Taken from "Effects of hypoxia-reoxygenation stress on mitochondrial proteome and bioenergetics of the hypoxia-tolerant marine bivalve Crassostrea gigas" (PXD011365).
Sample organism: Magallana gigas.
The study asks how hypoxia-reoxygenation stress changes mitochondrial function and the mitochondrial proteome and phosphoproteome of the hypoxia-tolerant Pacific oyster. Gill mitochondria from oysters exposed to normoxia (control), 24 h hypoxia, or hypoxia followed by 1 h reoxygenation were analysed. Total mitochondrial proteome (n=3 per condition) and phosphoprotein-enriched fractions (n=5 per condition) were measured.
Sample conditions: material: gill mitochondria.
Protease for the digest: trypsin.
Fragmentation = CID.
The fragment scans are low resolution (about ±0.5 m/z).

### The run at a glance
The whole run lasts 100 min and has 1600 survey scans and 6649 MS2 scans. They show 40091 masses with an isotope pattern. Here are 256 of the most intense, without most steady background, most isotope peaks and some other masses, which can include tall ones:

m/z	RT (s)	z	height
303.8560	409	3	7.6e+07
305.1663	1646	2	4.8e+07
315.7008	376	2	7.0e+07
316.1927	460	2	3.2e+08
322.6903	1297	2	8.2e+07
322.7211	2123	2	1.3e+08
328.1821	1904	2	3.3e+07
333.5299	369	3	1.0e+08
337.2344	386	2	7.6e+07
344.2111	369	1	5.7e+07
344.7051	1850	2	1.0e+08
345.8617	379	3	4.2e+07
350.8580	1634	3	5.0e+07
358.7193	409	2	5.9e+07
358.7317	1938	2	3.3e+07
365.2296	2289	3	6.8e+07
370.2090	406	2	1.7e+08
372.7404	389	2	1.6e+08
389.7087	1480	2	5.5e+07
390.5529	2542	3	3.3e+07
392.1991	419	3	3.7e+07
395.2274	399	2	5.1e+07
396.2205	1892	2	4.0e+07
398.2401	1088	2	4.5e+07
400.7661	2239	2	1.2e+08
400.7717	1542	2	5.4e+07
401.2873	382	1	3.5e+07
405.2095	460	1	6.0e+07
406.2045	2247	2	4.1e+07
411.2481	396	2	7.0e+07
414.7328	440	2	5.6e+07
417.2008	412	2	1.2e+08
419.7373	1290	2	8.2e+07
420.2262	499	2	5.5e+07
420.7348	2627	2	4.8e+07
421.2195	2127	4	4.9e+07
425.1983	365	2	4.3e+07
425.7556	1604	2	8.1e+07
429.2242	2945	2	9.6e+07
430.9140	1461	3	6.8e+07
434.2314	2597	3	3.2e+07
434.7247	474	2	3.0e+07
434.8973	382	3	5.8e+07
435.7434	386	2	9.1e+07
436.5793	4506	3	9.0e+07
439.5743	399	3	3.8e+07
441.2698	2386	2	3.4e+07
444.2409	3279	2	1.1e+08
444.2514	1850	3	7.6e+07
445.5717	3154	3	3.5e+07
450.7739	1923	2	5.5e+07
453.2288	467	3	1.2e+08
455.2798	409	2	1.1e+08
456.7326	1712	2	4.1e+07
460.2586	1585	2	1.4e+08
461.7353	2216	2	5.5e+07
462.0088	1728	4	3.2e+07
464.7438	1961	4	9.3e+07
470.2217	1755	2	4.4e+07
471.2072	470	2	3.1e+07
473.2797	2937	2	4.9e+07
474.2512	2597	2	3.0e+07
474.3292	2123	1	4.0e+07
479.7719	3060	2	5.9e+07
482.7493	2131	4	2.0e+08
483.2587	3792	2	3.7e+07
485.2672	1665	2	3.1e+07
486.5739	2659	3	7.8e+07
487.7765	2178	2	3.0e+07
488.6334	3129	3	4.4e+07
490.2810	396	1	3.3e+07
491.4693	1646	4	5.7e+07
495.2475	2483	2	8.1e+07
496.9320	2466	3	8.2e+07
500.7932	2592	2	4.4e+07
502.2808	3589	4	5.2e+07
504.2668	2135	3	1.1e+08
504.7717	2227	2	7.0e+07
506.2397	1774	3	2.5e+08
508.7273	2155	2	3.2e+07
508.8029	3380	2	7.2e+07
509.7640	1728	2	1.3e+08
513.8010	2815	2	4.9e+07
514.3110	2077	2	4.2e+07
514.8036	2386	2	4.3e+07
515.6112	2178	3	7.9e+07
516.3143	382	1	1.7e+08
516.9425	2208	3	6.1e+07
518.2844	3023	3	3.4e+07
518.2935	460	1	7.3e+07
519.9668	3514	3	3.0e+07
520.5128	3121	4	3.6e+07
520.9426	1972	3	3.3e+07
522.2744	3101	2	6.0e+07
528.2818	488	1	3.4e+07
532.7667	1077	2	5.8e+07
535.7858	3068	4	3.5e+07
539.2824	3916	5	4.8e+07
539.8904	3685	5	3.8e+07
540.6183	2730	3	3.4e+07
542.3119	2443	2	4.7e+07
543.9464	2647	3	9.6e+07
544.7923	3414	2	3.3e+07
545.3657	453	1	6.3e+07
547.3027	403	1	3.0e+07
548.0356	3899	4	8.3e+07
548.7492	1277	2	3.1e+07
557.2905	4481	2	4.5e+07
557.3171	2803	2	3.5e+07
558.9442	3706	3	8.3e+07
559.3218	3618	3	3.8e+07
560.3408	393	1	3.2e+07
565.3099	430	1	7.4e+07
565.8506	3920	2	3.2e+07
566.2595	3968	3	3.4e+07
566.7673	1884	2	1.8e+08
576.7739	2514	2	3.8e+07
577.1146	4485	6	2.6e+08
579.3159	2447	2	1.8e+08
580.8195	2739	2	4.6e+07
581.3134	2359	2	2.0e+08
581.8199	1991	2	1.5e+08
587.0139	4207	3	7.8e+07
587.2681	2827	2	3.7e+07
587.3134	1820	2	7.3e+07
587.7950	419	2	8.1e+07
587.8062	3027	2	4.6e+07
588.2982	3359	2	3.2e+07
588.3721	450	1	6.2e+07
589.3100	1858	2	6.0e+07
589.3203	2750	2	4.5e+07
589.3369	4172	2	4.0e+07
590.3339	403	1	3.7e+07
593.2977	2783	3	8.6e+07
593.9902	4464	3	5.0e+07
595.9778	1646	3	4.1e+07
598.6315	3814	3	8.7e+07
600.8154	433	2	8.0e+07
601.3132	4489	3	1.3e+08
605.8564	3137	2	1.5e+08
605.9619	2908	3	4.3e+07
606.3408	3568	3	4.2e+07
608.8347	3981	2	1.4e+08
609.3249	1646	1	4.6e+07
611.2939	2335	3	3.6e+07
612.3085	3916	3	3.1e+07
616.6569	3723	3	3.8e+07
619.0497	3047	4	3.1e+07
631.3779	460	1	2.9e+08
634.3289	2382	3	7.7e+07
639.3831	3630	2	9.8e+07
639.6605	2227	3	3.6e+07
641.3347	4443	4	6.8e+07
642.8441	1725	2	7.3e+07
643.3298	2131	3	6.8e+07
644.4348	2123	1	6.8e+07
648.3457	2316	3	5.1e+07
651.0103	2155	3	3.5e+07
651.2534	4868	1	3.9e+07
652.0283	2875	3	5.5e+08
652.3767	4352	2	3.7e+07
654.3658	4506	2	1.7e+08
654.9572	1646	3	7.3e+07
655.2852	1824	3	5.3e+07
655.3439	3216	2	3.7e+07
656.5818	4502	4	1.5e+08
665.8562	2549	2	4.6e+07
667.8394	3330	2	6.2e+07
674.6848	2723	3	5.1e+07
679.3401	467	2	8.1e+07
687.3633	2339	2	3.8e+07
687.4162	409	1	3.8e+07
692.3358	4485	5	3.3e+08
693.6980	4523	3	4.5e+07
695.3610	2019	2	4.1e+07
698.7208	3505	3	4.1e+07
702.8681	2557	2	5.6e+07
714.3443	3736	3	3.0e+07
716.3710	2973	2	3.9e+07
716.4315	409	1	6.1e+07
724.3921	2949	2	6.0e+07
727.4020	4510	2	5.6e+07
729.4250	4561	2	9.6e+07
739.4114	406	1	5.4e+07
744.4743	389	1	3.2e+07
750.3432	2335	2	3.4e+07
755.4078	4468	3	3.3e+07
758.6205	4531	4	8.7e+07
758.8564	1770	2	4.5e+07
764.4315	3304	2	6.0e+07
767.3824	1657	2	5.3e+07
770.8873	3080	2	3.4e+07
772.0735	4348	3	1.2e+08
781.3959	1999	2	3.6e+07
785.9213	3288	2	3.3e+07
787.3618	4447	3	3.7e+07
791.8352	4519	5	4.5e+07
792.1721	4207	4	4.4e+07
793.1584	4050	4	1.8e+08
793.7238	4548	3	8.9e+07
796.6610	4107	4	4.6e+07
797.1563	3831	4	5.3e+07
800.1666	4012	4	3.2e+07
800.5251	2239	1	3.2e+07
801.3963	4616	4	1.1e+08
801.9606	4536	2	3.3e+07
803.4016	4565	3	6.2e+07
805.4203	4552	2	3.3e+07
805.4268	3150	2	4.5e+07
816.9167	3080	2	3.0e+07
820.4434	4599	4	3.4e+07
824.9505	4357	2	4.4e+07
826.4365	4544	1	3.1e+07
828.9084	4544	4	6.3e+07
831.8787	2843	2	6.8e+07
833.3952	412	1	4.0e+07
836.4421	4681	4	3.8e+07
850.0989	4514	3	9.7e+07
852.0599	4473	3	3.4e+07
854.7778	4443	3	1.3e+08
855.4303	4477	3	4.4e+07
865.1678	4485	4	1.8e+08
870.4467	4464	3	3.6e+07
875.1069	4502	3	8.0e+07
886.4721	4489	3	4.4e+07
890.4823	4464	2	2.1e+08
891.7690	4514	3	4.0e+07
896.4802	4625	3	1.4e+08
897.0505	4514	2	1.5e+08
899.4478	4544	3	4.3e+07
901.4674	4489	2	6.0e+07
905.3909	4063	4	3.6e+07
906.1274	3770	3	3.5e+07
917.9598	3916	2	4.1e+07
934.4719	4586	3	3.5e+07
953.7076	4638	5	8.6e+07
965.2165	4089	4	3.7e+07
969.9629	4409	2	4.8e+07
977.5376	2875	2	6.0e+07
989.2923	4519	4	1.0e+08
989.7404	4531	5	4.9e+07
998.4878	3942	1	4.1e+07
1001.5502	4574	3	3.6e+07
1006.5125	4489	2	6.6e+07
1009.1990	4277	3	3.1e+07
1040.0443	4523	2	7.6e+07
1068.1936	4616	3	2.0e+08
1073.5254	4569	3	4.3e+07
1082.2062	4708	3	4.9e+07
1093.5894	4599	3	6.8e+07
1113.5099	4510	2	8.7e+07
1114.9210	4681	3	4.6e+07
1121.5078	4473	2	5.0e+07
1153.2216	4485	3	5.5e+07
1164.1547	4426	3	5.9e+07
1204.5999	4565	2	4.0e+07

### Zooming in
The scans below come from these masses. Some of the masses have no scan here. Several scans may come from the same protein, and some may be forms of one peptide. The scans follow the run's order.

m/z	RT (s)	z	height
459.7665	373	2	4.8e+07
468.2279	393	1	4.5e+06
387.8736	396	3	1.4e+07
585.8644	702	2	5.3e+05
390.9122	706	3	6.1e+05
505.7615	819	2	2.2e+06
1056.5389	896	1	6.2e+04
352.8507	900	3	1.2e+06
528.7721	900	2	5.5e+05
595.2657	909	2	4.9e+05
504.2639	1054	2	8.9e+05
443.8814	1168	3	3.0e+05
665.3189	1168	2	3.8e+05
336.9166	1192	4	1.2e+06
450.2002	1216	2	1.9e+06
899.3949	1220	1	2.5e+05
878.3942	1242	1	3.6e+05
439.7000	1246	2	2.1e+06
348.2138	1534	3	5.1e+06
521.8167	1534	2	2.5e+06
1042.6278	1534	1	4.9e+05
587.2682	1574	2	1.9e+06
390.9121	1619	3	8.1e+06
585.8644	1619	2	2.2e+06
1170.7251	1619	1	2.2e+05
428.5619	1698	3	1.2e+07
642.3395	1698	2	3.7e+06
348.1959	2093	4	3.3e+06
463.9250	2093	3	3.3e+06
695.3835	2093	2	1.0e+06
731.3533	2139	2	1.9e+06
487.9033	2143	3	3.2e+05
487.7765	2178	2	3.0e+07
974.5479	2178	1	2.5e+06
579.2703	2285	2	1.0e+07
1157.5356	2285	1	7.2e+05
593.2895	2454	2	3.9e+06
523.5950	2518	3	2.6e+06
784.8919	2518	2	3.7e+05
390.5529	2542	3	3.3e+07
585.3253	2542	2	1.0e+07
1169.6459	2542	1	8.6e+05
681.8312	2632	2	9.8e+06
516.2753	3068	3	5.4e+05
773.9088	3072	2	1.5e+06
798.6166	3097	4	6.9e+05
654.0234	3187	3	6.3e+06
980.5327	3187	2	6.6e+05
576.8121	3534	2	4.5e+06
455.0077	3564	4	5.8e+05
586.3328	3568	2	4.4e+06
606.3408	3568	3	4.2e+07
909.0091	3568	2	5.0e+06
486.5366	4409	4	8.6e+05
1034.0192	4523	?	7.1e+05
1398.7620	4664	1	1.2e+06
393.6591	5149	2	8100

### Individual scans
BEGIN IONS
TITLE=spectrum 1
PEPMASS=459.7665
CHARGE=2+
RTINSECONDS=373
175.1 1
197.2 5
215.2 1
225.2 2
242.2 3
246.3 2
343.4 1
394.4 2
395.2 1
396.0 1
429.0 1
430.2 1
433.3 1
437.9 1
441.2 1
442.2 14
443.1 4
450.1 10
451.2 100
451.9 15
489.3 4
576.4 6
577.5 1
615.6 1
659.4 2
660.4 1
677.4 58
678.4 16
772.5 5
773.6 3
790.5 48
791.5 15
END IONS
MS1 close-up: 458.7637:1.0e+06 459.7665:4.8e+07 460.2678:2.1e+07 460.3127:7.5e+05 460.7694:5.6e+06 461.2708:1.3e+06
Ions assigned: 489.3 (y5); 576.4 (y6 +S); 677.4 (y7 +T); 790.5 (y8 +I); 242.2 (b2 +KI); 659.4 (y7-H2O); 225.2 (b2-NH3); 451.2 (parent-H2O²⁺); 577.5 (y6+i); 678.4 (y7+i); 791.5 (y8+i)
Best match: KITSPTGSK (0.99)
Protein: Prohibitin (A0A8W8K0N9, Magallana gigas)

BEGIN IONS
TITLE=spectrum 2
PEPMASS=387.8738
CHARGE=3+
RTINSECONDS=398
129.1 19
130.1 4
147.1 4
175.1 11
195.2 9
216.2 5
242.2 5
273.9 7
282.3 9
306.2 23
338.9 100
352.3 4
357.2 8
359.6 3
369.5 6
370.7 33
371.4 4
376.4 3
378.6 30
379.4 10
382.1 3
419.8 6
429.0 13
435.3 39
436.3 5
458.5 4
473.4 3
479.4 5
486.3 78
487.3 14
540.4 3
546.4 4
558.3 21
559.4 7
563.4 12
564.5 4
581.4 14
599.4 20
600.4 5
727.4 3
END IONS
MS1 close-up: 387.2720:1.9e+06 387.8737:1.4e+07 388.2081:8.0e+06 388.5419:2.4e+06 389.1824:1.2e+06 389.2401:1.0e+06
Ions assigned: 175.1 (y1 +R); 306.2 (y2 +M); 435.3 (y3 +E); 563.4 (y4 +K); 282.3 (y4²⁺); 338.9 (y5²⁺ +I); 357.2 (b3 +ARE); 486.3 (b4 +E); 599.4 (b5 +I); 727.4 (b6 +K); 429.0 (b7²⁺ +E); 581.4 (b5-H2O); 419.8 (b7-H2O²⁺); 436.3 (y3+i); 487.3 (b4+i); 564.5 (y4+i); 600.4 (b5+i)
Best match: AREEIKEMR (0.99)
Protein: pyruvate dehydrogenase (acetyl-transferring) (CGI_10004181, K1QI11, Magallana gigas)

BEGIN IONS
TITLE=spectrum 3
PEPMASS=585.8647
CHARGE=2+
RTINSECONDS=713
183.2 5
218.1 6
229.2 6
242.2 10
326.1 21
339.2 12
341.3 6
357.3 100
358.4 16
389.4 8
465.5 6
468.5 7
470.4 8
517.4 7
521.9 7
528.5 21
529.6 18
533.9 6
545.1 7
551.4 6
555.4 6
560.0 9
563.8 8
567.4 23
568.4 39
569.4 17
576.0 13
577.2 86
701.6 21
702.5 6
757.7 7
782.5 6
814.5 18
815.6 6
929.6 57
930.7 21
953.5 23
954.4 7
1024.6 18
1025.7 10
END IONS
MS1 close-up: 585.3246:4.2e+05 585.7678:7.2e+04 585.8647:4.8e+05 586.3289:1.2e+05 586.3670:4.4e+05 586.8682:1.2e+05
Ions assigned: 389.4 (y4); 517.4 (y5 +Q); 701.6 (y7 +LA); 814.5 (y8 +L); 929.6 (y9 +D); 465.5 (y9²⁺); 242.2 (b2 +LK); 357.3 (b3 +D); 470.4 (b4 +L); 782.5 (b7 +LAQ); 1024.6 (b10 +GGK); 339.2 (b3-H2O); 555.4 (a5); 577.2 (parent-H2O²⁺); 358.4 (b3+i); 702.5 (y7+i); 815.6 (y8+i); 930.7 (y9+i); 1025.7 (b10+i)
Best match: LKDLLAQGGKK (0.99)
Protein: Prohibitin (A0A8W8K0N9, Magallana gigas)

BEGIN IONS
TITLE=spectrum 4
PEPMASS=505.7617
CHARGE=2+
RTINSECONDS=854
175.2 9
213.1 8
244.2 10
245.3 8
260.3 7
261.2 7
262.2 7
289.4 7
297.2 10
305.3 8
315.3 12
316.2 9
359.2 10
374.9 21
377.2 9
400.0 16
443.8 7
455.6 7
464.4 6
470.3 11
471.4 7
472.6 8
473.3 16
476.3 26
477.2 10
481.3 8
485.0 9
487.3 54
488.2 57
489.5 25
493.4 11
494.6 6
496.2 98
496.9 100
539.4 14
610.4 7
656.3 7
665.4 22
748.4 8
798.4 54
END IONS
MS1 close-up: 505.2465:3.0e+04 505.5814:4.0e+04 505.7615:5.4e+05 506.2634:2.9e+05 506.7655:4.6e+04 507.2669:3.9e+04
Ions assigned: no ion series assigned
Best match: unknown

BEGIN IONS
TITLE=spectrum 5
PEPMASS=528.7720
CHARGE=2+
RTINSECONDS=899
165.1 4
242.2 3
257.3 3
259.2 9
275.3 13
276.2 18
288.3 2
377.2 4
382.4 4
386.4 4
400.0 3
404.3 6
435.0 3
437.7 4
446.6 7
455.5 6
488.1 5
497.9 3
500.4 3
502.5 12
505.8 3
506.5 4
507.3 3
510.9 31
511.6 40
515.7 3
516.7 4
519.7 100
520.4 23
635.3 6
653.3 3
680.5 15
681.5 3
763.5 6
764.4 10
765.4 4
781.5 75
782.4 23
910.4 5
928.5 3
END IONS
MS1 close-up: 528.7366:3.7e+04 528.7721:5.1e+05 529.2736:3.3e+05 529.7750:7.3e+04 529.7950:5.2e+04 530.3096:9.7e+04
Ions assigned: 275.3 (y2 +KK); 404.3 (y3 +E); 680.5 (y5 +FE); 781.5 (y6 +T); 455.5 (y7²⁺ +Q); 276.2 (b2 +FQ); 377.2 (b3 +T); 653.3 (b5 +FE); 782.4 (b6 +E); 910.4 (b7 +K); 257.3 (y2-H2O); 386.4 (y3-H2O); 763.5 (y6-H2O); 259.2 (b2-NH3); 507.3 (b4-NH3); 635.3 (b5-H2O); 764.4 (b6-H2O or y6-NH3); 519.7 (parent-H2O²⁺); 681.5 (y5+i)
Best match: FQTFEEKK (0.98)
Protein: 60S ribosomal protein L3 (CGI_10010529, K1Q1F4, Magallana gigas)

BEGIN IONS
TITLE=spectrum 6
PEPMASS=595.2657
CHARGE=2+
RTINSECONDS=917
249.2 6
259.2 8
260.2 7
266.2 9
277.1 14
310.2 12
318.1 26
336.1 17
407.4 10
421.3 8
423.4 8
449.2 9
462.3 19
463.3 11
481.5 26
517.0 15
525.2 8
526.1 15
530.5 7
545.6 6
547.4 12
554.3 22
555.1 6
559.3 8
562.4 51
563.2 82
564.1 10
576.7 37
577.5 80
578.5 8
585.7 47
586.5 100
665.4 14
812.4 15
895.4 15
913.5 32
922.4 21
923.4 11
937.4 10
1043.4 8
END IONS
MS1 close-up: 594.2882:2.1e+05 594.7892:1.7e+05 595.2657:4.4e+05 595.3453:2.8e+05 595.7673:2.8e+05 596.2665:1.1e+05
Ions assigned: 310.2 (y2 +YK); 423.4 (y3 +L); 665.4 (y6 +AGN); 812.4 (y7 +M(+15.99)); 913.5 (y8 +T); 277.1 (b2 +M(+15.99)E); 525.2 (b4 +TM(+15.99)); 1043.4 (b9); 259.2 (b2-H2O); 249.2 (a2); 586.5 (parent-H2O²⁺)
Best match: M(+15.99)ETM(+15.99)AGNLYK (0.99)
Protein: pyruvate dehydrogenase (acetyl-transferring) (CGI_10004181, K1QI11, Magallana gigas)

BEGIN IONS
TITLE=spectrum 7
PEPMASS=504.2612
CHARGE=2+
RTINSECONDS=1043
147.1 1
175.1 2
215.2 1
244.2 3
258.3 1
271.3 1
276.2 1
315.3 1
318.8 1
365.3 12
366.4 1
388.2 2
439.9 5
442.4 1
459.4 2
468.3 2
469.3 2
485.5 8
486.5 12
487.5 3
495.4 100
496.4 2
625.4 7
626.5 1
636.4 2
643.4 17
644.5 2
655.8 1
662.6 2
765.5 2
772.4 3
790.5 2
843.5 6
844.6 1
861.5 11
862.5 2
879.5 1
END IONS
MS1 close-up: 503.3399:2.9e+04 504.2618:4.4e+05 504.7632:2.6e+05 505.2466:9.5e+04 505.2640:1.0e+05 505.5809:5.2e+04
Ions assigned: 147.1 (y1 +K); 365.3 (y3 +FA); 636.4 (y5 +RD); 765.5 (y6 +E); 439.9 (y7²⁺ +I); 643.4 (b5); 790.5 (b6 +F); 861.5 (b7 +A); 625.4 (b5-H2O); 772.4 (b6-H2O); 843.5 (b7-H2O); 495.4 (parent-H2O²⁺); 366.4 (y3+i); 626.5 (b5-H2O+i); 644.5 (b5+i); 844.6 (b7-H2O+i); 862.5 (b7+i)
Best match: EIERDFAK (0.95)
Protein: 60S ribosomal protein L3 (CGI_10010529, K1Q1F4, Magallana gigas)

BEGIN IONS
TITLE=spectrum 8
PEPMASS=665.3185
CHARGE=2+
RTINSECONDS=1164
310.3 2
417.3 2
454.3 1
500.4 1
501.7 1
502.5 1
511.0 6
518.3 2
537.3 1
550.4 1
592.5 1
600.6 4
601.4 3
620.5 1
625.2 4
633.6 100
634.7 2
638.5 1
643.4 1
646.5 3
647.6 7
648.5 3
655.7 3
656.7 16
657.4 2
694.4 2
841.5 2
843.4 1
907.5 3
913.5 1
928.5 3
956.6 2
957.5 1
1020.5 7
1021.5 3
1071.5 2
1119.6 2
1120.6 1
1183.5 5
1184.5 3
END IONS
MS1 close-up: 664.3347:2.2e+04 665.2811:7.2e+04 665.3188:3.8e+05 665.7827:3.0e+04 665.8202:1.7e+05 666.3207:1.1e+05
Ions assigned: 310.3 (y2 +YK); 537.3 (y4 +NL); 907.5 (b8); 1020.5 (b9 +L); 511.0 (b9²⁺); 1183.5 (b10 +Y); 656.7 (parent-H2O²⁺); 1021.5 (b9+i); 1184.5 (b10+i)
Best match: RMETM(+15.99)AGNLYK (0.99)
Protein: pyruvate dehydrogenase (acetyl-transferring) (CGI_10004181, K1QI11, Magallana gigas)

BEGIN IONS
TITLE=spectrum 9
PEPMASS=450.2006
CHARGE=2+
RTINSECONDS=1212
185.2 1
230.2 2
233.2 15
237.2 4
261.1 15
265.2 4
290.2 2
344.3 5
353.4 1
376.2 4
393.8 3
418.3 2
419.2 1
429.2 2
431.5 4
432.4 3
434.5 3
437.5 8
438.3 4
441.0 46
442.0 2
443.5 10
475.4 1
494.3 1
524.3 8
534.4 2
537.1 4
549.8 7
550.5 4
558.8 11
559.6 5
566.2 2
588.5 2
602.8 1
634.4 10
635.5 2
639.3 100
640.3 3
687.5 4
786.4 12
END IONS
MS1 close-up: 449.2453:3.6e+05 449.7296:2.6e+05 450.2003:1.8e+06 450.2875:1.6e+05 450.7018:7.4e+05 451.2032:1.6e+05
Ions assigned: 290.2 (y2 +DR); 524.3 (y4 +SM(+15.99)); 639.3 (y5 +D); 786.4 (y6 +F); 393.8 (y6²⁺); 261.1 (b2 +IF); 376.2 (b3 +D); 233.2 (a2); 441.0 (parent-H2O²⁺); 640.3 (y5+i)
Best match: IFDSM(+15.99)DR (0.99)
Protein: Isocitrate dehydrogenase [NAD] subunit, mitochondrial (A0A8W8HLL3, Magallana gigas)

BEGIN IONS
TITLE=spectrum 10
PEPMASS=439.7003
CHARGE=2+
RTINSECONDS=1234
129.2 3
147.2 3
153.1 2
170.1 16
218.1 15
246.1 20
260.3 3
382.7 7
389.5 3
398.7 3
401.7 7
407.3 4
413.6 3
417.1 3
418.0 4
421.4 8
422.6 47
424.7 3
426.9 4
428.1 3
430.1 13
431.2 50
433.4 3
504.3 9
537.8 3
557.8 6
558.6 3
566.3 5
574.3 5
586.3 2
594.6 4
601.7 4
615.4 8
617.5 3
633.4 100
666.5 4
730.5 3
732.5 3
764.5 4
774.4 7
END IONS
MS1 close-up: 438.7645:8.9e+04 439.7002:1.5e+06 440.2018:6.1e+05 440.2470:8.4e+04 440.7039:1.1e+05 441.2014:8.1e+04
Ions assigned: 147.2 (y1 +K); 504.3 (y4 +DLE); 633.4 (y5 +E); 764.5 (y6 +M); 382.7 (y6²⁺); 246.1 (b2 +NM); 732.5 (b6); 129.2 (y1-H2O); 615.4 (y5-H2O); 586.3 (b5-NH3); 218.1 (a2); 431.2 (parent-H2O²⁺)
Best match: NMEDLEK (0.85)
Protein: 2-amino-3-ketobutyrate coenzyme A ligase, mitochondrial (A0A8W8N4Y9, Magallana gigas)

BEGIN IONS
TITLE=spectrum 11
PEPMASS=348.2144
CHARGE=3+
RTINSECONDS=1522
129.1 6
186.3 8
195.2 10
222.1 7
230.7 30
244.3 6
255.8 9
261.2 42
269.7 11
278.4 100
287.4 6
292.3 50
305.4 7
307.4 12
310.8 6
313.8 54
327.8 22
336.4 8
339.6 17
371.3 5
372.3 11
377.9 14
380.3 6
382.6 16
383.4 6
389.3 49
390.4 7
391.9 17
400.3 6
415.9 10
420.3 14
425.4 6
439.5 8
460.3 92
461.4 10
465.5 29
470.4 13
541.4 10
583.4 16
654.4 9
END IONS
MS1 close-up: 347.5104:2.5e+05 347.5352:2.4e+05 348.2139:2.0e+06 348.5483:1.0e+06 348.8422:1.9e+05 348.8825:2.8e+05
Relative to scan 3, the neutral mass is about 128.09 Da lighter. The peaks in common include that scan's b4. Moved by the same mass: scan 3's b7 to 654.4 (b6 here), y4 to 261.2 (y3 here), y5 to 389.3 (y4 here).
Ions assigned: 261.2 (y3 +GGK); 389.3 (y4 +Q); 195.2 (y4²⁺); 460.3 (y5 +A); 230.7 (y5²⁺); 287.4 (y6²⁺ +L); 465.5 (y9²⁺ +KDL); 310.8 (y9³⁺); 470.4 (b4); 583.4 (b5 +L); 292.3 (b5²⁺); 654.4 (b6 +A); 327.8 (b6²⁺); 391.9 (b7²⁺ +Q); 420.3 (b8²⁺ +G); 129.1 (y1-H2O); 244.3 (y3-NH3); 371.3 (y4-H2O); 372.3 (y4-NH3); 390.4 (y4+i); 461.4 (y5+i)
Best match: LKDLLAQGGK (0.99)
Protein: Prohibitin (A0A8W8K0N9, Magallana gigas)

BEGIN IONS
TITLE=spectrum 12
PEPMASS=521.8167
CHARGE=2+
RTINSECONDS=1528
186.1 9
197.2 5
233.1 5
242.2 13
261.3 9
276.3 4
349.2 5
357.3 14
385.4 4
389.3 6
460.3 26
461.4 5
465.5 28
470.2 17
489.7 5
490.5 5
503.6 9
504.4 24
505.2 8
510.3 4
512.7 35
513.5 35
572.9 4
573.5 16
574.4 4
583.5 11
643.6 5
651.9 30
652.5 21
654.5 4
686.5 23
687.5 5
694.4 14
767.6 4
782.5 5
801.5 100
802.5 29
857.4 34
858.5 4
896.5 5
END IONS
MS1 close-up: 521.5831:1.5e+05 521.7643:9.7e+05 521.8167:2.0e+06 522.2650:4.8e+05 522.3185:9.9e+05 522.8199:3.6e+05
Same neutral mass as scan 11, in a different charge state and at about the same time. Recurring here: that scan's b5, b6, y3, y4, y5 and y9²⁺.
Ions assigned: 261.3 (y3 +GGK); 389.3 (y4 +Q); 460.3 (y5 +A); 573.5 (y6 +L); 686.5 (y7 +L); 801.5 (y8 +D); 465.5 (y9²⁺ +K); 242.2 (b2 +LK); 357.3 (b3 +D); 583.5 (b5 +LL); 654.5 (b6 +A); 782.5 (b7 +Q); 896.5 (b9 +GG); 186.1 (y2-H2O); 512.7 (parent-H2O²⁺); 461.4 (y5+i); 574.4 (y6+i); 687.5 (y7+i); 802.5 (y8+i)
Best match: LKDLLAQGGK (0.99)
Protein: Prohibitin (A0A8W8K0N9, Magallana gigas)

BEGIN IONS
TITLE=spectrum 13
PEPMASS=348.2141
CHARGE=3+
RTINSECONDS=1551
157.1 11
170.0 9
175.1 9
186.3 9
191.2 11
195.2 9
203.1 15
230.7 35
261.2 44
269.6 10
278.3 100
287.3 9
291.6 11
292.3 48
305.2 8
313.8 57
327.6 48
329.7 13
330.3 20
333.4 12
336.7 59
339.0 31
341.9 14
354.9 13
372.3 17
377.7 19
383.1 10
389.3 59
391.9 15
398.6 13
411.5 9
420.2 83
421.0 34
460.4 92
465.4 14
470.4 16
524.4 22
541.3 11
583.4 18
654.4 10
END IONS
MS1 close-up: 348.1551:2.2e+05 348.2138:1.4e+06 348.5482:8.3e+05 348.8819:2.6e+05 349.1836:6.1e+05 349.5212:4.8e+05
Same precursor as scan 11 and at about the same time. Shared peaks include that scan's b8²⁺, y3, y4, y4²⁺, y5, y5²⁺, y6²⁺ and y9²⁺.
Ions assigned: 261.2 (y3 +GGK); 389.3 (y4 +Q); 195.2 (y4²⁺); 460.4 (y5 +A); 230.7 (y5²⁺); 287.3 (y6²⁺ +L); 465.4 (y9²⁺ +KDL); 470.4 (b4); 583.4 (b5 +L); 292.3 (b5²⁺); 654.4 (b6 +A); 327.6 (b6²⁺); 391.9 (b7²⁺ +Q); 420.2 (b8²⁺ +G); 372.3 (y4-NH3); 411.5 (b8-H2O²⁺)
Best match: LKDLLAQGGK (0.99)
Protein: Prohibitin (A0A8W8K0N9, Magallana gigas)

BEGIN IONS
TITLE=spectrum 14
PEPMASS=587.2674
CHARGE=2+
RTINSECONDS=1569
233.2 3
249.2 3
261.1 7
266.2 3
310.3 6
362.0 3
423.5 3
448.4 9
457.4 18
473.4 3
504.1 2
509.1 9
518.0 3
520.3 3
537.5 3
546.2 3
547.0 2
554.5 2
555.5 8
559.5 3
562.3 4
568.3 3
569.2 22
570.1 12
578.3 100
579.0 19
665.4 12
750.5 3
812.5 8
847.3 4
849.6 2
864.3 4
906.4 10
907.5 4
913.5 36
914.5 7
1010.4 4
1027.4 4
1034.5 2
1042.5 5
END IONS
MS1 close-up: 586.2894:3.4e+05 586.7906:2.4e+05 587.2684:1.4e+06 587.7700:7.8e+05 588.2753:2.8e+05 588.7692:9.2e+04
Against scan 6, the neutral mass is about 16.00 Da lighter. The peaks in common include scan 6's y2, y6, y7 and y8. Shifted by that mass: that scan's b2 to 261.1, b4 to 509.1, b9 to 1027.4.
Ions assigned: 310.3 (y2 +YK); 665.4 (y6); 812.5 (y7 +M(+15.99)); 913.5 (y8 +T); 457.4 (y8²⁺); 1042.5 (y9 +E); 261.1 (b2 +ME); 509.1 (b4 +TM(+15.99)); 864.3 (b8); 1027.4 (b9 +Y); 520.3 (y4-NH3); 448.4 (y8-H2O²⁺); 562.3 (b5-H2O); 847.3 (b8-NH3); 1010.4 (b9-NH3); 233.2 (a2); 578.3 (parent-H2O²⁺); 914.5 (y8+i)
Best match: METM(+15.99)AGNLYK (0.99)
Protein: pyruvate dehydrogenase (acetyl-transferring) (CGI_10004181, K1QI11, Magallana gigas)

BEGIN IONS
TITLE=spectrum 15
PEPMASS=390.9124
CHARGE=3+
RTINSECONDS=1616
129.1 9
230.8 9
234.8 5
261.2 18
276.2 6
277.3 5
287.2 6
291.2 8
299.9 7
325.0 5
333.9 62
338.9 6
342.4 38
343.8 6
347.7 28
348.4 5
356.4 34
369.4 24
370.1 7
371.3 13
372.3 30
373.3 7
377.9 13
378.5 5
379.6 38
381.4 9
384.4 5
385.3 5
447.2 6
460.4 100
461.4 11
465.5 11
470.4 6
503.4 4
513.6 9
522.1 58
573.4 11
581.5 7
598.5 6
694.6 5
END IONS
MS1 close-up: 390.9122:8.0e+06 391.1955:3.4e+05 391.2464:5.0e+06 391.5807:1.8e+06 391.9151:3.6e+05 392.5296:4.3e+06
Relative to scan 11, this peptide measures about 128.09 Da heavier. The peaks in common include scan 11's y3, y5, y5²⁺, y6²⁺ and y9²⁺. Moved by the same mass, divided by the ion's charge: scan 11's b4 to 598.5 (b5 here), b5²⁺ to 356.4 (b6²⁺ here).
Ions assigned: 261.2 (y3 +GGK); 460.4 (y5 +AQ); 230.8 (y5²⁺); 573.4 (y6 +L); 287.2 (y6²⁺); 343.8 (y7²⁺ +L); 465.5 (y9²⁺ +KD); 522.1 (y10²⁺ +L); 598.5 (b5); 299.9 (b5²⁺); 356.4 (b6²⁺ +L); 129.1 (y1-H2O); 371.3 (y4-H2O); 372.3 (y4-NH3); 342.4 (a3 or b10³⁺); 373.3 (y4-NH3+i); 461.4 (y5+i)
Best match: KLKDLLAQGGK (0.99)
Protein: Prohibitin (A0A8W8K0N9, Magallana gigas)

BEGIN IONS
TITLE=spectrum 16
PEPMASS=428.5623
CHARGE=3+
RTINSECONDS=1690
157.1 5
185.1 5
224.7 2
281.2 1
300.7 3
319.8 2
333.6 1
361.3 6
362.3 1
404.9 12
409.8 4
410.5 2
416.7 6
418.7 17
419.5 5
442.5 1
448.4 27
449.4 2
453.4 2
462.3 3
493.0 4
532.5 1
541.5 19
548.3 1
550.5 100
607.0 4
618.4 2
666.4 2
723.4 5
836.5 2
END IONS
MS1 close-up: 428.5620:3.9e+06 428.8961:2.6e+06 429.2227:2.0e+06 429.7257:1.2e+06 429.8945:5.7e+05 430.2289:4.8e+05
Ions assigned: 361.3 (y3 +SVR); 448.4 (y4 +S); 224.7 (y4²⁺); 618.4 (y6 +GL); 493.0 (y10²⁺); 550.5 (y11²⁺ +D); 607.0 (y12²⁺ +L); 404.9 (y12³⁺); 185.1 (b2 +AL); 666.4 (b7); 723.4 (b8 +G); 836.5 (b9 +L); 418.7 (b9²⁺); 462.3 (b10²⁺ +S); 300.7 (y6-H2O²⁺); 541.5 (y11-H2O²⁺); 409.8 (b9-H2O²⁺); 362.3 (y3+i); 449.4 (y4+i)
Best match: ALDTHGAGLSSVR (0.99)
Protein: 2-amino-3-ketobutyrate coenzyme A ligase, mitochondrial (A0A8W8N4Y9, Magallana gigas)

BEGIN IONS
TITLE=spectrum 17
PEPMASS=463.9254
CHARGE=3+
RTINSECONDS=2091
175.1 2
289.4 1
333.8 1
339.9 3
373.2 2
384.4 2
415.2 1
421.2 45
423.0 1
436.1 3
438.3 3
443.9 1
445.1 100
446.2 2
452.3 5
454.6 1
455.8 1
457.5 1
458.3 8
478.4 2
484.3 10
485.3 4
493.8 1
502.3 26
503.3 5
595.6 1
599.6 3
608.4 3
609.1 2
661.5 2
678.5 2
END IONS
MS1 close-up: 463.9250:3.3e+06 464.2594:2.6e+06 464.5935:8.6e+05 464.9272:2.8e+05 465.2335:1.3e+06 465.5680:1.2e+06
Ions assigned: 339.9 (y5²⁺); 445.1 (y7²⁺ +PI); 421.2 (y10³⁺ +TRD); 608.4 (b10²⁺); 436.1 (y7-H2O²⁺); 484.3 (b4-H2O); 502.3 (b4 or y8²⁺); 458.3 (parent-H2O³⁺)
Best match: ETRDPITVFRR (0.99)
Protein: pyruvate dehydrogenase (acetyl-transferring) (CGI_10004181, K1QI11, Magallana gigas)

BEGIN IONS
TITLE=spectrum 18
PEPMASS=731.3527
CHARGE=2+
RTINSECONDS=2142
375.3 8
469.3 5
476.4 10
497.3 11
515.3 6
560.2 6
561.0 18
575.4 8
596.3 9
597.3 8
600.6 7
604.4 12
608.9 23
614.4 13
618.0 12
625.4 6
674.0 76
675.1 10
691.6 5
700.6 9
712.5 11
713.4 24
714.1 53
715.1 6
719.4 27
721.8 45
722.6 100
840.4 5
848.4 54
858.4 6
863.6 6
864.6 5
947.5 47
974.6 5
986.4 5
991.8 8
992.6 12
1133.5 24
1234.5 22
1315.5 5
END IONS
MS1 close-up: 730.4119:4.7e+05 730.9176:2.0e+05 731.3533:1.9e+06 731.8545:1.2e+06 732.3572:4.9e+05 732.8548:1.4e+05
Ions assigned: 375.3 (y3 +NNK); 476.4 (y4 +T); 604.4 (y5 +Q); 719.4 (y6 +D); 848.4 (y7 +E); 947.5 (y8 +V); 1133.5 (y9 +W); 1234.5 (y10 +T); 618.0 (y10²⁺); 515.3 (b4); 614.4 (b5 +V); 858.4 (b7 +ED); 986.4 (b8 +Q); 608.9 (y10-H2O²⁺); 497.3 (b4-H2O); 596.3 (b5-H2O); 840.4 (b7-H2O); 722.6 (parent-H2O²⁺)
Best match: INTWVEDQTNNK (0.99)
Protein: Leukocyte elastase inhibitor (CGI_10001563, K1Q1P4, Magallana gigas)

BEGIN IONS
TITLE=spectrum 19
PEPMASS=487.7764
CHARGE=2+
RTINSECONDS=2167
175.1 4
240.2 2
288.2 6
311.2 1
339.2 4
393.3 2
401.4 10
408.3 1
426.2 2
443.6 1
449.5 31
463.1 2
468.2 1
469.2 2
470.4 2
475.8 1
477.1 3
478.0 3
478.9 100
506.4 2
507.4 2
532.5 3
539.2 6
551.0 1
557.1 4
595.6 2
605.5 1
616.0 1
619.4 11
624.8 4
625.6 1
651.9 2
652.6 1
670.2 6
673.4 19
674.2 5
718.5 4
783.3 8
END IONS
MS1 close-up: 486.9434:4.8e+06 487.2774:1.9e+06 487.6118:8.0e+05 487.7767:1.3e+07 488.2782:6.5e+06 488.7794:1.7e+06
Ions assigned: 175.1 (y1 +R); 288.2 (y2 +I); 401.4 (y3 +L); 532.5 (y4 +M); 619.4 (y5 +S); 718.5 (y6 +V); 240.2 (b2-NH3); 339.2 (b3-NH3); 426.2 (b4-NH3); 478.9 (parent-H2O²⁺)
Best match: QQVSMLIR (0.99)
Protein: Prohibitin (A0A8W8K0N9, Magallana gigas)

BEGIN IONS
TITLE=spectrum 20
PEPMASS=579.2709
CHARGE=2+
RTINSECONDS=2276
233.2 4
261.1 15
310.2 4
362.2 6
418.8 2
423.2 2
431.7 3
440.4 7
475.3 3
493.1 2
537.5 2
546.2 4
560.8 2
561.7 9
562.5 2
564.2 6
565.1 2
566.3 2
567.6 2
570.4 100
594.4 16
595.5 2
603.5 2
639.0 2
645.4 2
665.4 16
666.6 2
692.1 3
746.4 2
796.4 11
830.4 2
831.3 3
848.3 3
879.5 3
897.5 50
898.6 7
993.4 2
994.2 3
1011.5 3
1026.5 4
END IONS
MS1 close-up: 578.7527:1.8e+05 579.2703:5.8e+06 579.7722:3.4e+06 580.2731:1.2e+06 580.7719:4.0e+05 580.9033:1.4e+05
Relative to scan 14, this peptide measures about 15.99 Da lighter. The peaks in common include that scan's b2, y2 and y6. Moved by the same mass: scan 14's b4 to 493.1, b8 to 848.3, b9 to 1011.5, y7 to 796.4, y8 to 897.5.
Ions assigned: 310.2 (y2 +YK); 423.2 (y3 +L); 594.4 (y5 +GN); 665.4 (y6 +A); 796.4 (y7 +M); 897.5 (y8 +T); 1026.5 (y9 +E); 261.1 (b2 +ME); 362.2 (b3 +T); 493.1 (b4 +M); 564.2 (b5 +A); 848.3 (b8 +GNL); 1011.5 (b9 +Y); 879.5 (y8-H2O); 475.3 (b4-H2O); 546.2 (b5-H2O); 830.4 (b8-H2O); 831.3 (b8-NH3); 233.2 (a2); 570.4 (parent-H2O²⁺); 565.1 (b5+i); 595.5 (y5+i); 666.6 (y6+i); 898.6 (y8+i)
Best match: METMAGNLYK (0.99)
Protein: pyruvate dehydrogenase (acetyl-transferring) (CGI_10004181, K1QI11, Magallana gigas)

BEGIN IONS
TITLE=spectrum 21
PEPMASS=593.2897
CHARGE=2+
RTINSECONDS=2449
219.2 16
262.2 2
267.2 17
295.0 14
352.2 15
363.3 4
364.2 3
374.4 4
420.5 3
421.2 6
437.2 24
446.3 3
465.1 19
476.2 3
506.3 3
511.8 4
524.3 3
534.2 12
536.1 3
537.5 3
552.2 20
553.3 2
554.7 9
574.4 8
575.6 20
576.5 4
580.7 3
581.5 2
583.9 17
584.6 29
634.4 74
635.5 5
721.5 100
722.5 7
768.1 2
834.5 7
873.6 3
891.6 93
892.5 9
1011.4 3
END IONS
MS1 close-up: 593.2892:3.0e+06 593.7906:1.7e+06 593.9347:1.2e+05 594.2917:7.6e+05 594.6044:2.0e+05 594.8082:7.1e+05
Ions assigned: 374.4 (y3 +AQR); 634.4 (y5 +PY); 721.5 (y6 +S); 834.5 (y7 +L); 891.6 (y8 +G); 446.3 (y8²⁺); 511.8 (y9²⁺ +M); 295.0 (b2 +YM); 352.2 (b3 +G); 465.1 (b4 +L); 552.2 (b5 +S); 1011.4 (b9); 873.6 (y8-H2O); 534.2 (b5-H2O); 267.2 (a2); 524.3 (a5); 437.2 (a4 or y8-H2O²⁺); 584.6 (parent-H2O²⁺); 553.3 (b5+i); 635.5 (y5+i); 722.5 (y6+i); 892.5 (y8+i)
Best match: YMGLSPYAQR (0.99)
Protein: Isocitrate dehydrogenase [NAD] subunit, mitochondrial (A0A8W8HLL3, Magallana gigas)

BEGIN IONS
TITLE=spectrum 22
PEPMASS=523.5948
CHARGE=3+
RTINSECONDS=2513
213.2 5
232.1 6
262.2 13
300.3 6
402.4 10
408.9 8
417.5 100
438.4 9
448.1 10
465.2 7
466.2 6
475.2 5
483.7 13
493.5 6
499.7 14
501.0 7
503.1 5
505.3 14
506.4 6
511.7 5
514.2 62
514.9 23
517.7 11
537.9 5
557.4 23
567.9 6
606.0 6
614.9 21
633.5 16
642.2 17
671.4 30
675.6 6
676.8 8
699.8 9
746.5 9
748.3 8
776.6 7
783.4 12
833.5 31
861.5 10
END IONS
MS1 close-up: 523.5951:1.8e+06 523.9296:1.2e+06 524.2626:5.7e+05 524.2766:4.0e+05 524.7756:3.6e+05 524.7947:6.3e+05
Ions assigned: 417.5 (y3 +QNR); 402.4 (y6²⁺ +KEE); 483.7 (y7²⁺ +Y); 557.4 (y8²⁺ +F); 614.9 (y9²⁺ +D); 671.4 (y10²⁺ +I); 748.3 (b6-H2O); 567.9 (b9-H2O²⁺); 448.1 (b7²⁺ or y10³⁺); 517.7 (parent-H2O³⁺)
Best match: QVIDFYKEEQNR (0.99)
Protein: Acyl-CoA dehydrogenase family member 10 (CGI_10016329, K1PQB4, Magallana gigas)

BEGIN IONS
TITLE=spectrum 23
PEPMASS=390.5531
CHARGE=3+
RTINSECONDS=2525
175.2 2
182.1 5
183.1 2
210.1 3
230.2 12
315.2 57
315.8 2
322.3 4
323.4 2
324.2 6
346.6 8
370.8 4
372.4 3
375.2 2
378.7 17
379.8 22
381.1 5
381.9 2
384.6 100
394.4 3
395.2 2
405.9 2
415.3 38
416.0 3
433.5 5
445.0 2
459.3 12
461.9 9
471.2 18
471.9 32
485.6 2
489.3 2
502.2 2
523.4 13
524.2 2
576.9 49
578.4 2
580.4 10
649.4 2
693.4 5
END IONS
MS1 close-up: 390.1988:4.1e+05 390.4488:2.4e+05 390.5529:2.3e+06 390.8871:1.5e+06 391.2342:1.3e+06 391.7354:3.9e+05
Ions assigned: 175.2 (y1 +R); 322.3 (y2 +F); 459.3 (y3 +H); 230.2 (y3²⁺); 379.8 (y6²⁺ +EGL); 415.3 (y7²⁺ +A); 471.9 (y8²⁺ +L); 210.1 (b2-H2O); 324.2 (b3-NH3); 523.4 (b5-H2O); 580.4 (b6-H2O); 693.4 (b7-H2O); 315.2 (y5²⁺ or y8³⁺); 384.6 (parent-H2O³⁺)
Best match: QVLAEGLHFR (0.99)
Protein: Prohibitin (A0A8W8K0N9, Magallana gigas)

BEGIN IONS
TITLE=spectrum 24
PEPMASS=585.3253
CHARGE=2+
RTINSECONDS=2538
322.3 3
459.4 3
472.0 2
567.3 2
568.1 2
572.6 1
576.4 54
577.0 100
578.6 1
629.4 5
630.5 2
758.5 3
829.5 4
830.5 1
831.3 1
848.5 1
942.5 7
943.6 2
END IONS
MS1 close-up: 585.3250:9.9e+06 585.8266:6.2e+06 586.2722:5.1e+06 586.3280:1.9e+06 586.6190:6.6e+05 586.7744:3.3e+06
Ions assigned: 322.3 (y2 +FR); 459.4 (y3 +H); 629.4 (y5 +GL); 758.5 (y6 +E); 829.5 (y7 +A); 942.5 (y8 +L); 576.4 (parent-H2O²⁺); 630.5 (y5+i); 943.6 (y8+i)
Best match: QVLAEGLHFR (0.99)
Protein: Prohibitin (A0A8W8K0N9, Magallana gigas)

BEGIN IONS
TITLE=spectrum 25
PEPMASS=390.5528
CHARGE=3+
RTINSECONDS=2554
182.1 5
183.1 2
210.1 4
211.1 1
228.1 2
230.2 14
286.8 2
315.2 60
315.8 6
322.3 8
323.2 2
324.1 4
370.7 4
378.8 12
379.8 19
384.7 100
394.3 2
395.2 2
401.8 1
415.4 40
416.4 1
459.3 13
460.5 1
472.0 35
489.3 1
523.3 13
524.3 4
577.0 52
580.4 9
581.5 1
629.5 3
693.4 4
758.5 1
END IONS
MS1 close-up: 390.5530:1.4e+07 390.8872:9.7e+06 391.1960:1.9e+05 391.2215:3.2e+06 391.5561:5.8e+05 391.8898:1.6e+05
The same neutral mass as scan 24, at another charge and at about the same time. Shared peaks include scan 24's y2, y3, y5 and y6.
Ions assigned: 322.3 (y2 +FR); 459.3 (y3 +H); 230.2 (y3²⁺); 629.5 (y5 +GL); 758.5 (y6 +E); 379.8 (y6²⁺); 415.4 (y7²⁺ +A); 472.0 (y8²⁺ +L); 370.7 (y6-H2O²⁺); 210.1 (b2-H2O); 395.2 (b4-NH3); 523.3 (b5-H2O); 580.4 (b6-H2O); 693.4 (b7-H2O); 315.2 (y5²⁺ or y8³⁺); 384.7 (parent-H2O³⁺); 460.5 (y3+i); 581.5 (b6-H2O+i)
Best match: QVLAEGLHFR (0.99)
Protein: Prohibitin (A0A8W8K0N9, Magallana gigas)

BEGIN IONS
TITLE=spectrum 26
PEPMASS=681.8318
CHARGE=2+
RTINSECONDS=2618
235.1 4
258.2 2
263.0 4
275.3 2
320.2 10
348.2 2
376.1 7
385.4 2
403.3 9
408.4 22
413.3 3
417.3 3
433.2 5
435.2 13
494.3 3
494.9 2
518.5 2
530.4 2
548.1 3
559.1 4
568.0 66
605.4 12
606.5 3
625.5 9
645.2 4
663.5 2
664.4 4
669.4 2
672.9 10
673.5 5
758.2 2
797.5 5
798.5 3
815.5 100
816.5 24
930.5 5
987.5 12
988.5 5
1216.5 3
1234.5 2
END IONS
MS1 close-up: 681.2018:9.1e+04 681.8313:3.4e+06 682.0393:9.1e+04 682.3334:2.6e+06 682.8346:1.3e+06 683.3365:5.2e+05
Ions assigned: 275.3 (y2 +QK); 403.3 (y3 +K); 518.5 (y4 +D); 605.4 (y5 +S); 815.5 (y7 +PI); 408.4 (y7²⁺); 930.5 (y8 +D); 987.5 (y9 +G); 494.3 (y9²⁺); 568.0 (y10²⁺ +F); 625.5 (y11²⁺ +D); 376.1 (b3 +(+42.01)-ADF); 433.2 (b4 +G); 548.1 (b5 +D); 645.2 (b6 +P); 1216.5 (b11); 258.2 (y2-NH3); 385.4 (y3-H2O); 797.5 (y7-H2O); 348.2 (a3); 672.9 (parent-H2O²⁺); 606.5 (y5+i); 816.5 (y7+i); 988.5 (y9+i)
Best match: (+42.01)-ADFGDPISDKQK (0.99)
Protein: F-actin-capping protein subunit alpha (A0A8W8LR59, Magallana gigas)

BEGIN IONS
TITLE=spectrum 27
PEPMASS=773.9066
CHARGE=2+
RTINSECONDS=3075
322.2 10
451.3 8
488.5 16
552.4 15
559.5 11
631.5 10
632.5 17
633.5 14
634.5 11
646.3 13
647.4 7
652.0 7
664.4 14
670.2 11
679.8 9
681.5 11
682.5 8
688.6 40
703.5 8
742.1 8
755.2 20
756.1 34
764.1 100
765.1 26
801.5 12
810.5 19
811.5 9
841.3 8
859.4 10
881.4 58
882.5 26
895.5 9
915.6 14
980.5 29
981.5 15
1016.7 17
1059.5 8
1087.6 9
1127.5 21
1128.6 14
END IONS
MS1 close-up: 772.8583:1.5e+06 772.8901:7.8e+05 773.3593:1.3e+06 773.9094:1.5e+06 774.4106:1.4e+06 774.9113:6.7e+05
Ions assigned: 488.5 (y4); 559.5 (y5 +A); 688.6 (y6 +E); 801.5 (y7 +I); 915.6 (y8 +N); 1016.7 (y9 +T); 1087.6 (y10 +A); 632.5 (b7); 859.4 (b9 +NI); 1059.5 (b11 +EA)
Best match: VASSDATNIEASIIR (0.99)
Protein: Acyl-CoA dehydrogenase family member 10 (CGI_10016329, K1PQB4, Magallana gigas)

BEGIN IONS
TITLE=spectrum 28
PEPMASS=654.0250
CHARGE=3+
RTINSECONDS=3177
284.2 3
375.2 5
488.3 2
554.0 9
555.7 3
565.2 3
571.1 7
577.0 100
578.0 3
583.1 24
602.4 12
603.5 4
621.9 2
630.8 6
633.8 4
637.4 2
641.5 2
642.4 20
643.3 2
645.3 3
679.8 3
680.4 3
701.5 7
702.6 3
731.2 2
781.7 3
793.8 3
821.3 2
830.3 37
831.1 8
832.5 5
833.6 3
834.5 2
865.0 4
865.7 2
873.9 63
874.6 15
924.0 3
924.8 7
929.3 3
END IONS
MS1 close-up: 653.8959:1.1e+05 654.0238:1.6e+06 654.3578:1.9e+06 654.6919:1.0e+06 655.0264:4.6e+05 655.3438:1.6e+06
Ions assigned: 375.2 (y3 +SLR); 488.3 (y4 +I); 602.4 (y5 +N); 701.5 (y6 +V); 832.5 (y7 +M); 731.2 (y13²⁺); 781.7 (y14²⁺ +T); 830.3 (y15²⁺ +P); 554.0 (y15³⁺); 873.9 (y16²⁺ +S); 583.1 (y16³⁺); 924.0 (y17²⁺ +T); 284.2 (b3-H2O); 577.0 (y16-H2O³⁺ or y16-NH3³⁺); 603.5 (y5+i); 833.6 (y7+i)
Best match: ITSPTGSKDLQMVNISLR (0.99)
Protein: Prohibitin (A0A8W8K0N9, Magallana gigas)

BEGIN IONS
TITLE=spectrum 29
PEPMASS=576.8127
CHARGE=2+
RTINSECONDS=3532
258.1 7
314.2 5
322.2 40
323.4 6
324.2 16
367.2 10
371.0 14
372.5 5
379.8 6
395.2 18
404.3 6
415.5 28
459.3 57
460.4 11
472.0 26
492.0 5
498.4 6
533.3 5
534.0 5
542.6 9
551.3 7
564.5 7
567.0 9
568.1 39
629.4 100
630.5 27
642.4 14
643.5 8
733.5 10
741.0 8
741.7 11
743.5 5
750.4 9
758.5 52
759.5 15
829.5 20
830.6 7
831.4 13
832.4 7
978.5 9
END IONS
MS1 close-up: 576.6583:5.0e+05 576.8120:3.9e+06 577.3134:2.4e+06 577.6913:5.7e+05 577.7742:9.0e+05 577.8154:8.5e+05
Compared with scan 24, this peptide measures about 17.03 Da lighter. The peaks in common include scan 24's y2, y3, y5, y6 and y7.
Ions assigned: 322.2 (y2 +FR); 459.3 (y3 +H); 629.4 (y5 +GL); 758.5 (y6 +E); 379.8 (y6²⁺); 829.5 (y7 +A); 415.5 (y7²⁺); 472.0 (y8²⁺ +L); 324.2 (b3 +(-17.03)-QVL); 395.2 (b4 +A); 831.4 (b8); 978.5 (b9 +F); 367.2 (a4); 568.1 (parent-H2O²⁺); 460.4 (y3+i); 630.5 (y5+i); 759.5 (y6+i); 830.6 (y7+i); 832.4 (b8+i)
Best match: (-17.03)-QVLAEGLHFR (0.99)
Protein: Prohibitin (A0A8W8K0N9, Magallana gigas)

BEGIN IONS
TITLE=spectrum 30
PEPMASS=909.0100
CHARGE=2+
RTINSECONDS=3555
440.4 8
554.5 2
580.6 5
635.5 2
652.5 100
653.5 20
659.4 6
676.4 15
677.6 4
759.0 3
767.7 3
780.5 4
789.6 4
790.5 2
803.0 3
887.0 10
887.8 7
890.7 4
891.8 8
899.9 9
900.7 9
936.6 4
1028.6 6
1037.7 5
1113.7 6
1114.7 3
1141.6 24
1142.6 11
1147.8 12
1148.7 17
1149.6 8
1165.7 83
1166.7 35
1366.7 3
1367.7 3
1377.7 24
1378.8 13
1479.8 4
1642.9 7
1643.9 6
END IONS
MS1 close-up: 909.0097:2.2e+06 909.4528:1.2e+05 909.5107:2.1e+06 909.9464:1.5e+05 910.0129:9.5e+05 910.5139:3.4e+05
Ions assigned: 676.4 (y5); 789.6 (y6 +L); 936.6 (y7 +F); 1037.7 (y8 +T); 1165.7 (y9 +Q); 1377.7 (y11 +PD); 767.7 (y12²⁺ +R); 803.0 (y13²⁺ +A); 440.4 (b4); 652.5 (b6 +PD); 780.5 (b7 +Q); 1028.6 (b9 +TF); 1141.6 (b10 +L); 1366.7 (b12 +PQ); 1479.8 (b13 +I); 1642.9 (b14 +Y); 659.4 (y5-NH3); 1147.8 (y9-H2O); 1148.7 (y9-NH3); 635.5 (b6-NH3); 1113.7 (a10); 899.9 (parent-H2O²⁺); 653.5 (b6+i); 677.6 (y5+i); 790.5 (y6+i); 1142.6 (b10+i); 1149.6 (y9-NH3+i); 1166.7 (y9+i); 1367.7 (b12+i); 1378.8 (y11+i); 1643.9 (b14+i)
Best match: VLARPDQTFLPQIYR (0.99)
Protein: Prohibitin (A0A8W8K0N9, Magallana gigas)

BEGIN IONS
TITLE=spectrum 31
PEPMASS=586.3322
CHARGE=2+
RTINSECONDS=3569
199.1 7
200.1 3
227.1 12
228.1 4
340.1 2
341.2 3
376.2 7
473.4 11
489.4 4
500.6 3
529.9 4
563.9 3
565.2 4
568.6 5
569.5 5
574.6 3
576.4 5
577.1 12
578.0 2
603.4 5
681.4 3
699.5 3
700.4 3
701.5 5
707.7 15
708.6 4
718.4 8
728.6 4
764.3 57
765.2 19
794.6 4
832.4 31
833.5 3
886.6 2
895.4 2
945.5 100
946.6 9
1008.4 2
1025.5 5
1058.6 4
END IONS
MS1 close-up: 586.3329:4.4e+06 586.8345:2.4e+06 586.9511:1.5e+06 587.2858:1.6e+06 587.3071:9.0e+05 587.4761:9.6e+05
Ions assigned: 603.4 (y5); 718.4 (y6 +D); 832.4 (y7 +N); 945.5 (y8 +L); 473.4 (y8²⁺); 1058.6 (y9 +L); 529.9 (y9²⁺); 227.1 (b2 +IL); 1025.5 (b9); 700.4 (y6-H2O); 895.4 (b8-NH3); 577.1 (parent-H2O²⁺); 833.5 (y7+i); 946.6 (y8+i)
Best match: ILLNDDDLLK (0.99)
Protein: F-actin-capping protein subunit alpha (A0A8W8LR59, Magallana gigas)

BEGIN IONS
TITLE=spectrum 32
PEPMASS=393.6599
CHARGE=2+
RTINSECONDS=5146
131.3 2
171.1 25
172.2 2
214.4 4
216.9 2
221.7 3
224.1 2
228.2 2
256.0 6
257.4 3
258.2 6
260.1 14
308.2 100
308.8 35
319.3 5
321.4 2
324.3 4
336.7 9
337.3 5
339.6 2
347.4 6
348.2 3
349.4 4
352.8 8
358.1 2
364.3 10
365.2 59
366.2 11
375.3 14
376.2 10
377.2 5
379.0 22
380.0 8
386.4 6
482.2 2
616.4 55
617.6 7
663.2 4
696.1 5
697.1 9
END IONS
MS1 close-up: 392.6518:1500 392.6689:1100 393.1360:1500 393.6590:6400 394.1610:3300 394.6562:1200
Ions assigned: no ion series assigned
Best match: not identified

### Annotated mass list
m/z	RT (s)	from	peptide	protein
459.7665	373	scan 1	KITSPTGSK	Prohibitin (A0A8W8K0N9)
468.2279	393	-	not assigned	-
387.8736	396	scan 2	AREEIKEMR	pyruvate dehydrogenase (acetyl-transferring) (K1QI11)
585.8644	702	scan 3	LKDLLAQGGKK	Prohibitin (A0A8W8K0N9)
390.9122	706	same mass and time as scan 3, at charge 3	LKDLLAQGGKK	Prohibitin (A0A8W8K0N9)
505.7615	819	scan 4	not assigned	-
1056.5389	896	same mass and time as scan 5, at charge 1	FQTFEEKK	60S ribosomal protein L3 (K1Q1F4)
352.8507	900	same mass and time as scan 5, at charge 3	FQTFEEKK	60S ribosomal protein L3 (K1Q1F4)
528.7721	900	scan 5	FQTFEEKK	60S ribosomal protein L3 (K1Q1F4)
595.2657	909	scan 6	M(+15.99)ETM(+15.99)AGNLYK	pyruvate dehydrogenase (acetyl-transferring) (K1QI11)
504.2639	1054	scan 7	EIERDFAK	60S ribosomal protein L3 (K1Q1F4)
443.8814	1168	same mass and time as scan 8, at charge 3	RMETM(+15.99)AGNLYK	pyruvate dehydrogenase (acetyl-transferring) (K1QI11)
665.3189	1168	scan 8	RMETM(+15.99)AGNLYK	pyruvate dehydrogenase (acetyl-transferring) (K1QI11)
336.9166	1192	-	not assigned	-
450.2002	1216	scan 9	IFDSM(+15.99)DR	Isocitrate dehydrogenase [NAD] subunit, mitochondrial (A0A8W8HLL3)
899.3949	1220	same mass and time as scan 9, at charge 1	IFDSM(+15.99)DR	Isocitrate dehydrogenase [NAD] subunit, mitochondrial (A0A8W8HLL3)
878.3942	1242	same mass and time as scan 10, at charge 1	NMEDLEK	2-amino-3-ketobutyrate coenzyme A ligase, mitochondrial (A0A8W8N4Y9)
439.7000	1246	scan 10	NMEDLEK	2-amino-3-ketobutyrate coenzyme A ligase, mitochondrial (A0A8W8N4Y9)
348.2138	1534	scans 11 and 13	LKDLLAQGGK	Prohibitin (A0A8W8K0N9)
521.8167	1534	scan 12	LKDLLAQGGK	Prohibitin (A0A8W8K0N9)
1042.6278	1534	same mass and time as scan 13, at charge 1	LKDLLAQGGK	Prohibitin (A0A8W8K0N9)
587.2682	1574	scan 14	METM(+15.99)AGNLYK	pyruvate dehydrogenase (acetyl-transferring) (K1QI11)
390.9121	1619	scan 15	KLKDLLAQGGK	Prohibitin (A0A8W8K0N9)
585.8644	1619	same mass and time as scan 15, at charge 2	KLKDLLAQGGK	Prohibitin (A0A8W8K0N9)
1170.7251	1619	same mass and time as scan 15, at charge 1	KLKDLLAQGGK	Prohibitin (A0A8W8K0N9)
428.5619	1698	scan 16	ALDTHGAGLSSVR	2-amino-3-ketobutyrate coenzyme A ligase, mitochondrial (A0A8W8N4Y9)
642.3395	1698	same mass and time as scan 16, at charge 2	ALDTHGAGLSSVR	2-amino-3-ketobutyrate coenzyme A ligase, mitochondrial (A0A8W8N4Y9)
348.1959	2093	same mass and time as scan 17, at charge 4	ETRDPITVFRR	pyruvate dehydrogenase (acetyl-transferring) (K1QI11)
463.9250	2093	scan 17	ETRDPITVFRR	pyruvate dehydrogenase (acetyl-transferring) (K1QI11)
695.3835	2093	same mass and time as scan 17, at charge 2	ETRDPITVFRR	pyruvate dehydrogenase (acetyl-transferring) (K1QI11)
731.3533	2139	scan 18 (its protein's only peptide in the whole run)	INTWVEDQTNNK	Leukocyte elastase inhibitor (K1Q1P4) (rests on one peptide)
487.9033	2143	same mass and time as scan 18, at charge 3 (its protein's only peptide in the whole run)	INTWVEDQTNNK	Leukocyte elastase inhibitor (K1Q1P4) (rests on one peptide)
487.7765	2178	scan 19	QQVSMLIR	Prohibitin (A0A8W8K0N9)
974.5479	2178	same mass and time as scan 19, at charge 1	QQVSMLIR	Prohibitin (A0A8W8K0N9)
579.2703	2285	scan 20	METMAGNLYK	pyruvate dehydrogenase (acetyl-transferring) (K1QI11)
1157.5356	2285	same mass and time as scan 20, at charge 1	METMAGNLYK	pyruvate dehydrogenase (acetyl-transferring) (K1QI11)
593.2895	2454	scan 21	YMGLSPYAQR	Isocitrate dehydrogenase [NAD] subunit, mitochondrial (A0A8W8HLL3)
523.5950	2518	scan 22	QVIDFYKEEQNR	Acyl-CoA dehydrogenase family member 10 (K1PQB4)
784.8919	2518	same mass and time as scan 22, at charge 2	QVIDFYKEEQNR	Acyl-CoA dehydrogenase family member 10 (K1PQB4)
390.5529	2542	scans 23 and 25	QVLAEGLHFR	Prohibitin (A0A8W8K0N9)
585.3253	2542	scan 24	QVLAEGLHFR	Prohibitin (A0A8W8K0N9)
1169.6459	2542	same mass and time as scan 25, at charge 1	QVLAEGLHFR	Prohibitin (A0A8W8K0N9)
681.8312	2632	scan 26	(+42.01)-ADFGDPISDKQK	F-actin-capping protein subunit alpha (A0A8W8LR59)
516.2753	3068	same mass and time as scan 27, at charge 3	VASSDATNIEASIIR	Acyl-CoA dehydrogenase family member 10 (K1PQB4)
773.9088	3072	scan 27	VASSDATNIEASIIR	Acyl-CoA dehydrogenase family member 10 (K1PQB4)
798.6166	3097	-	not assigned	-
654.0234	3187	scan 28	ITSPTGSKDLQMVNISLR	Prohibitin (A0A8W8K0N9)
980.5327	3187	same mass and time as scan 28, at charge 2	ITSPTGSKDLQMVNISLR	Prohibitin (A0A8W8K0N9)
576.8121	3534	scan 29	(-17.03)-QVLAEGLHFR	Prohibitin (A0A8W8K0N9)
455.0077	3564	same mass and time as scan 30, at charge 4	VLARPDQTFLPQIYR	Prohibitin (A0A8W8K0N9)
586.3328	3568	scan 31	ILLNDDDLLK	F-actin-capping protein subunit alpha (A0A8W8LR59)
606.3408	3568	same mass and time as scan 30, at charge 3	VLARPDQTFLPQIYR	Prohibitin (A0A8W8K0N9)
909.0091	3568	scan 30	VLARPDQTFLPQIYR	Prohibitin (A0A8W8K0N9)
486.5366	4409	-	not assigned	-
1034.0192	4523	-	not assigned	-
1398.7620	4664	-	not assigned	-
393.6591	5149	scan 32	not assigned	-

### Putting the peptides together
- Scans 1, 3, 11, 12, 13, 15, 19, 23, 24, 25, 28, 29 and 30: 8 peptides of Prohibitin (A0A8W8K0N9, Magallana gigas). These scans cover residues 5-16, 59-68, 86-119 and 155-162 of its 248 residues.
- Scans 2, 6, 8, 14, 17 and 20: 4 peptides of pyruvate dehydrogenase (acetyl-transferring) (CGI_10004181, K1QI11, Magallana gigas). These scans cover residues 72-82 and 360-379 of its 447 residues.
- Scans 5 and 7: 2 peptides of 60S ribosomal protein L3 (CGI_10010529, K1Q1F4, Magallana gigas). These scans cover residues 228-235 and 462-469 of its 484 residues.
- Scans 9 and 21: 2 peptides of Isocitrate dehydrogenase [NAD] subunit, mitochondrial (A0A8W8HLL3, Magallana gigas). These scans cover residues 85-91 and 317-326 of its 366 residues.
- Scans 10 and 16: 2 peptides of 2-amino-3-ketobutyrate coenzyme A ligase, mitochondrial (A0A8W8N4Y9, Magallana gigas). These scans cover residues 92-104 and 181-187 of its 421 residues.
- Scans 22 and 27: 2 peptides of Acyl-CoA dehydrogenase family member 10 (CGI_10016329, K1PQB4, Magallana gigas). These scans cover residues 685-696 and 801-815 of its 1098 residues.
- Scans 26 and 31: 2 peptides of F-actin-capping protein subunit alpha (A0A8W8LR59, Magallana gigas). These scans cover residues 2-13 and 38-47 of its 297 residues.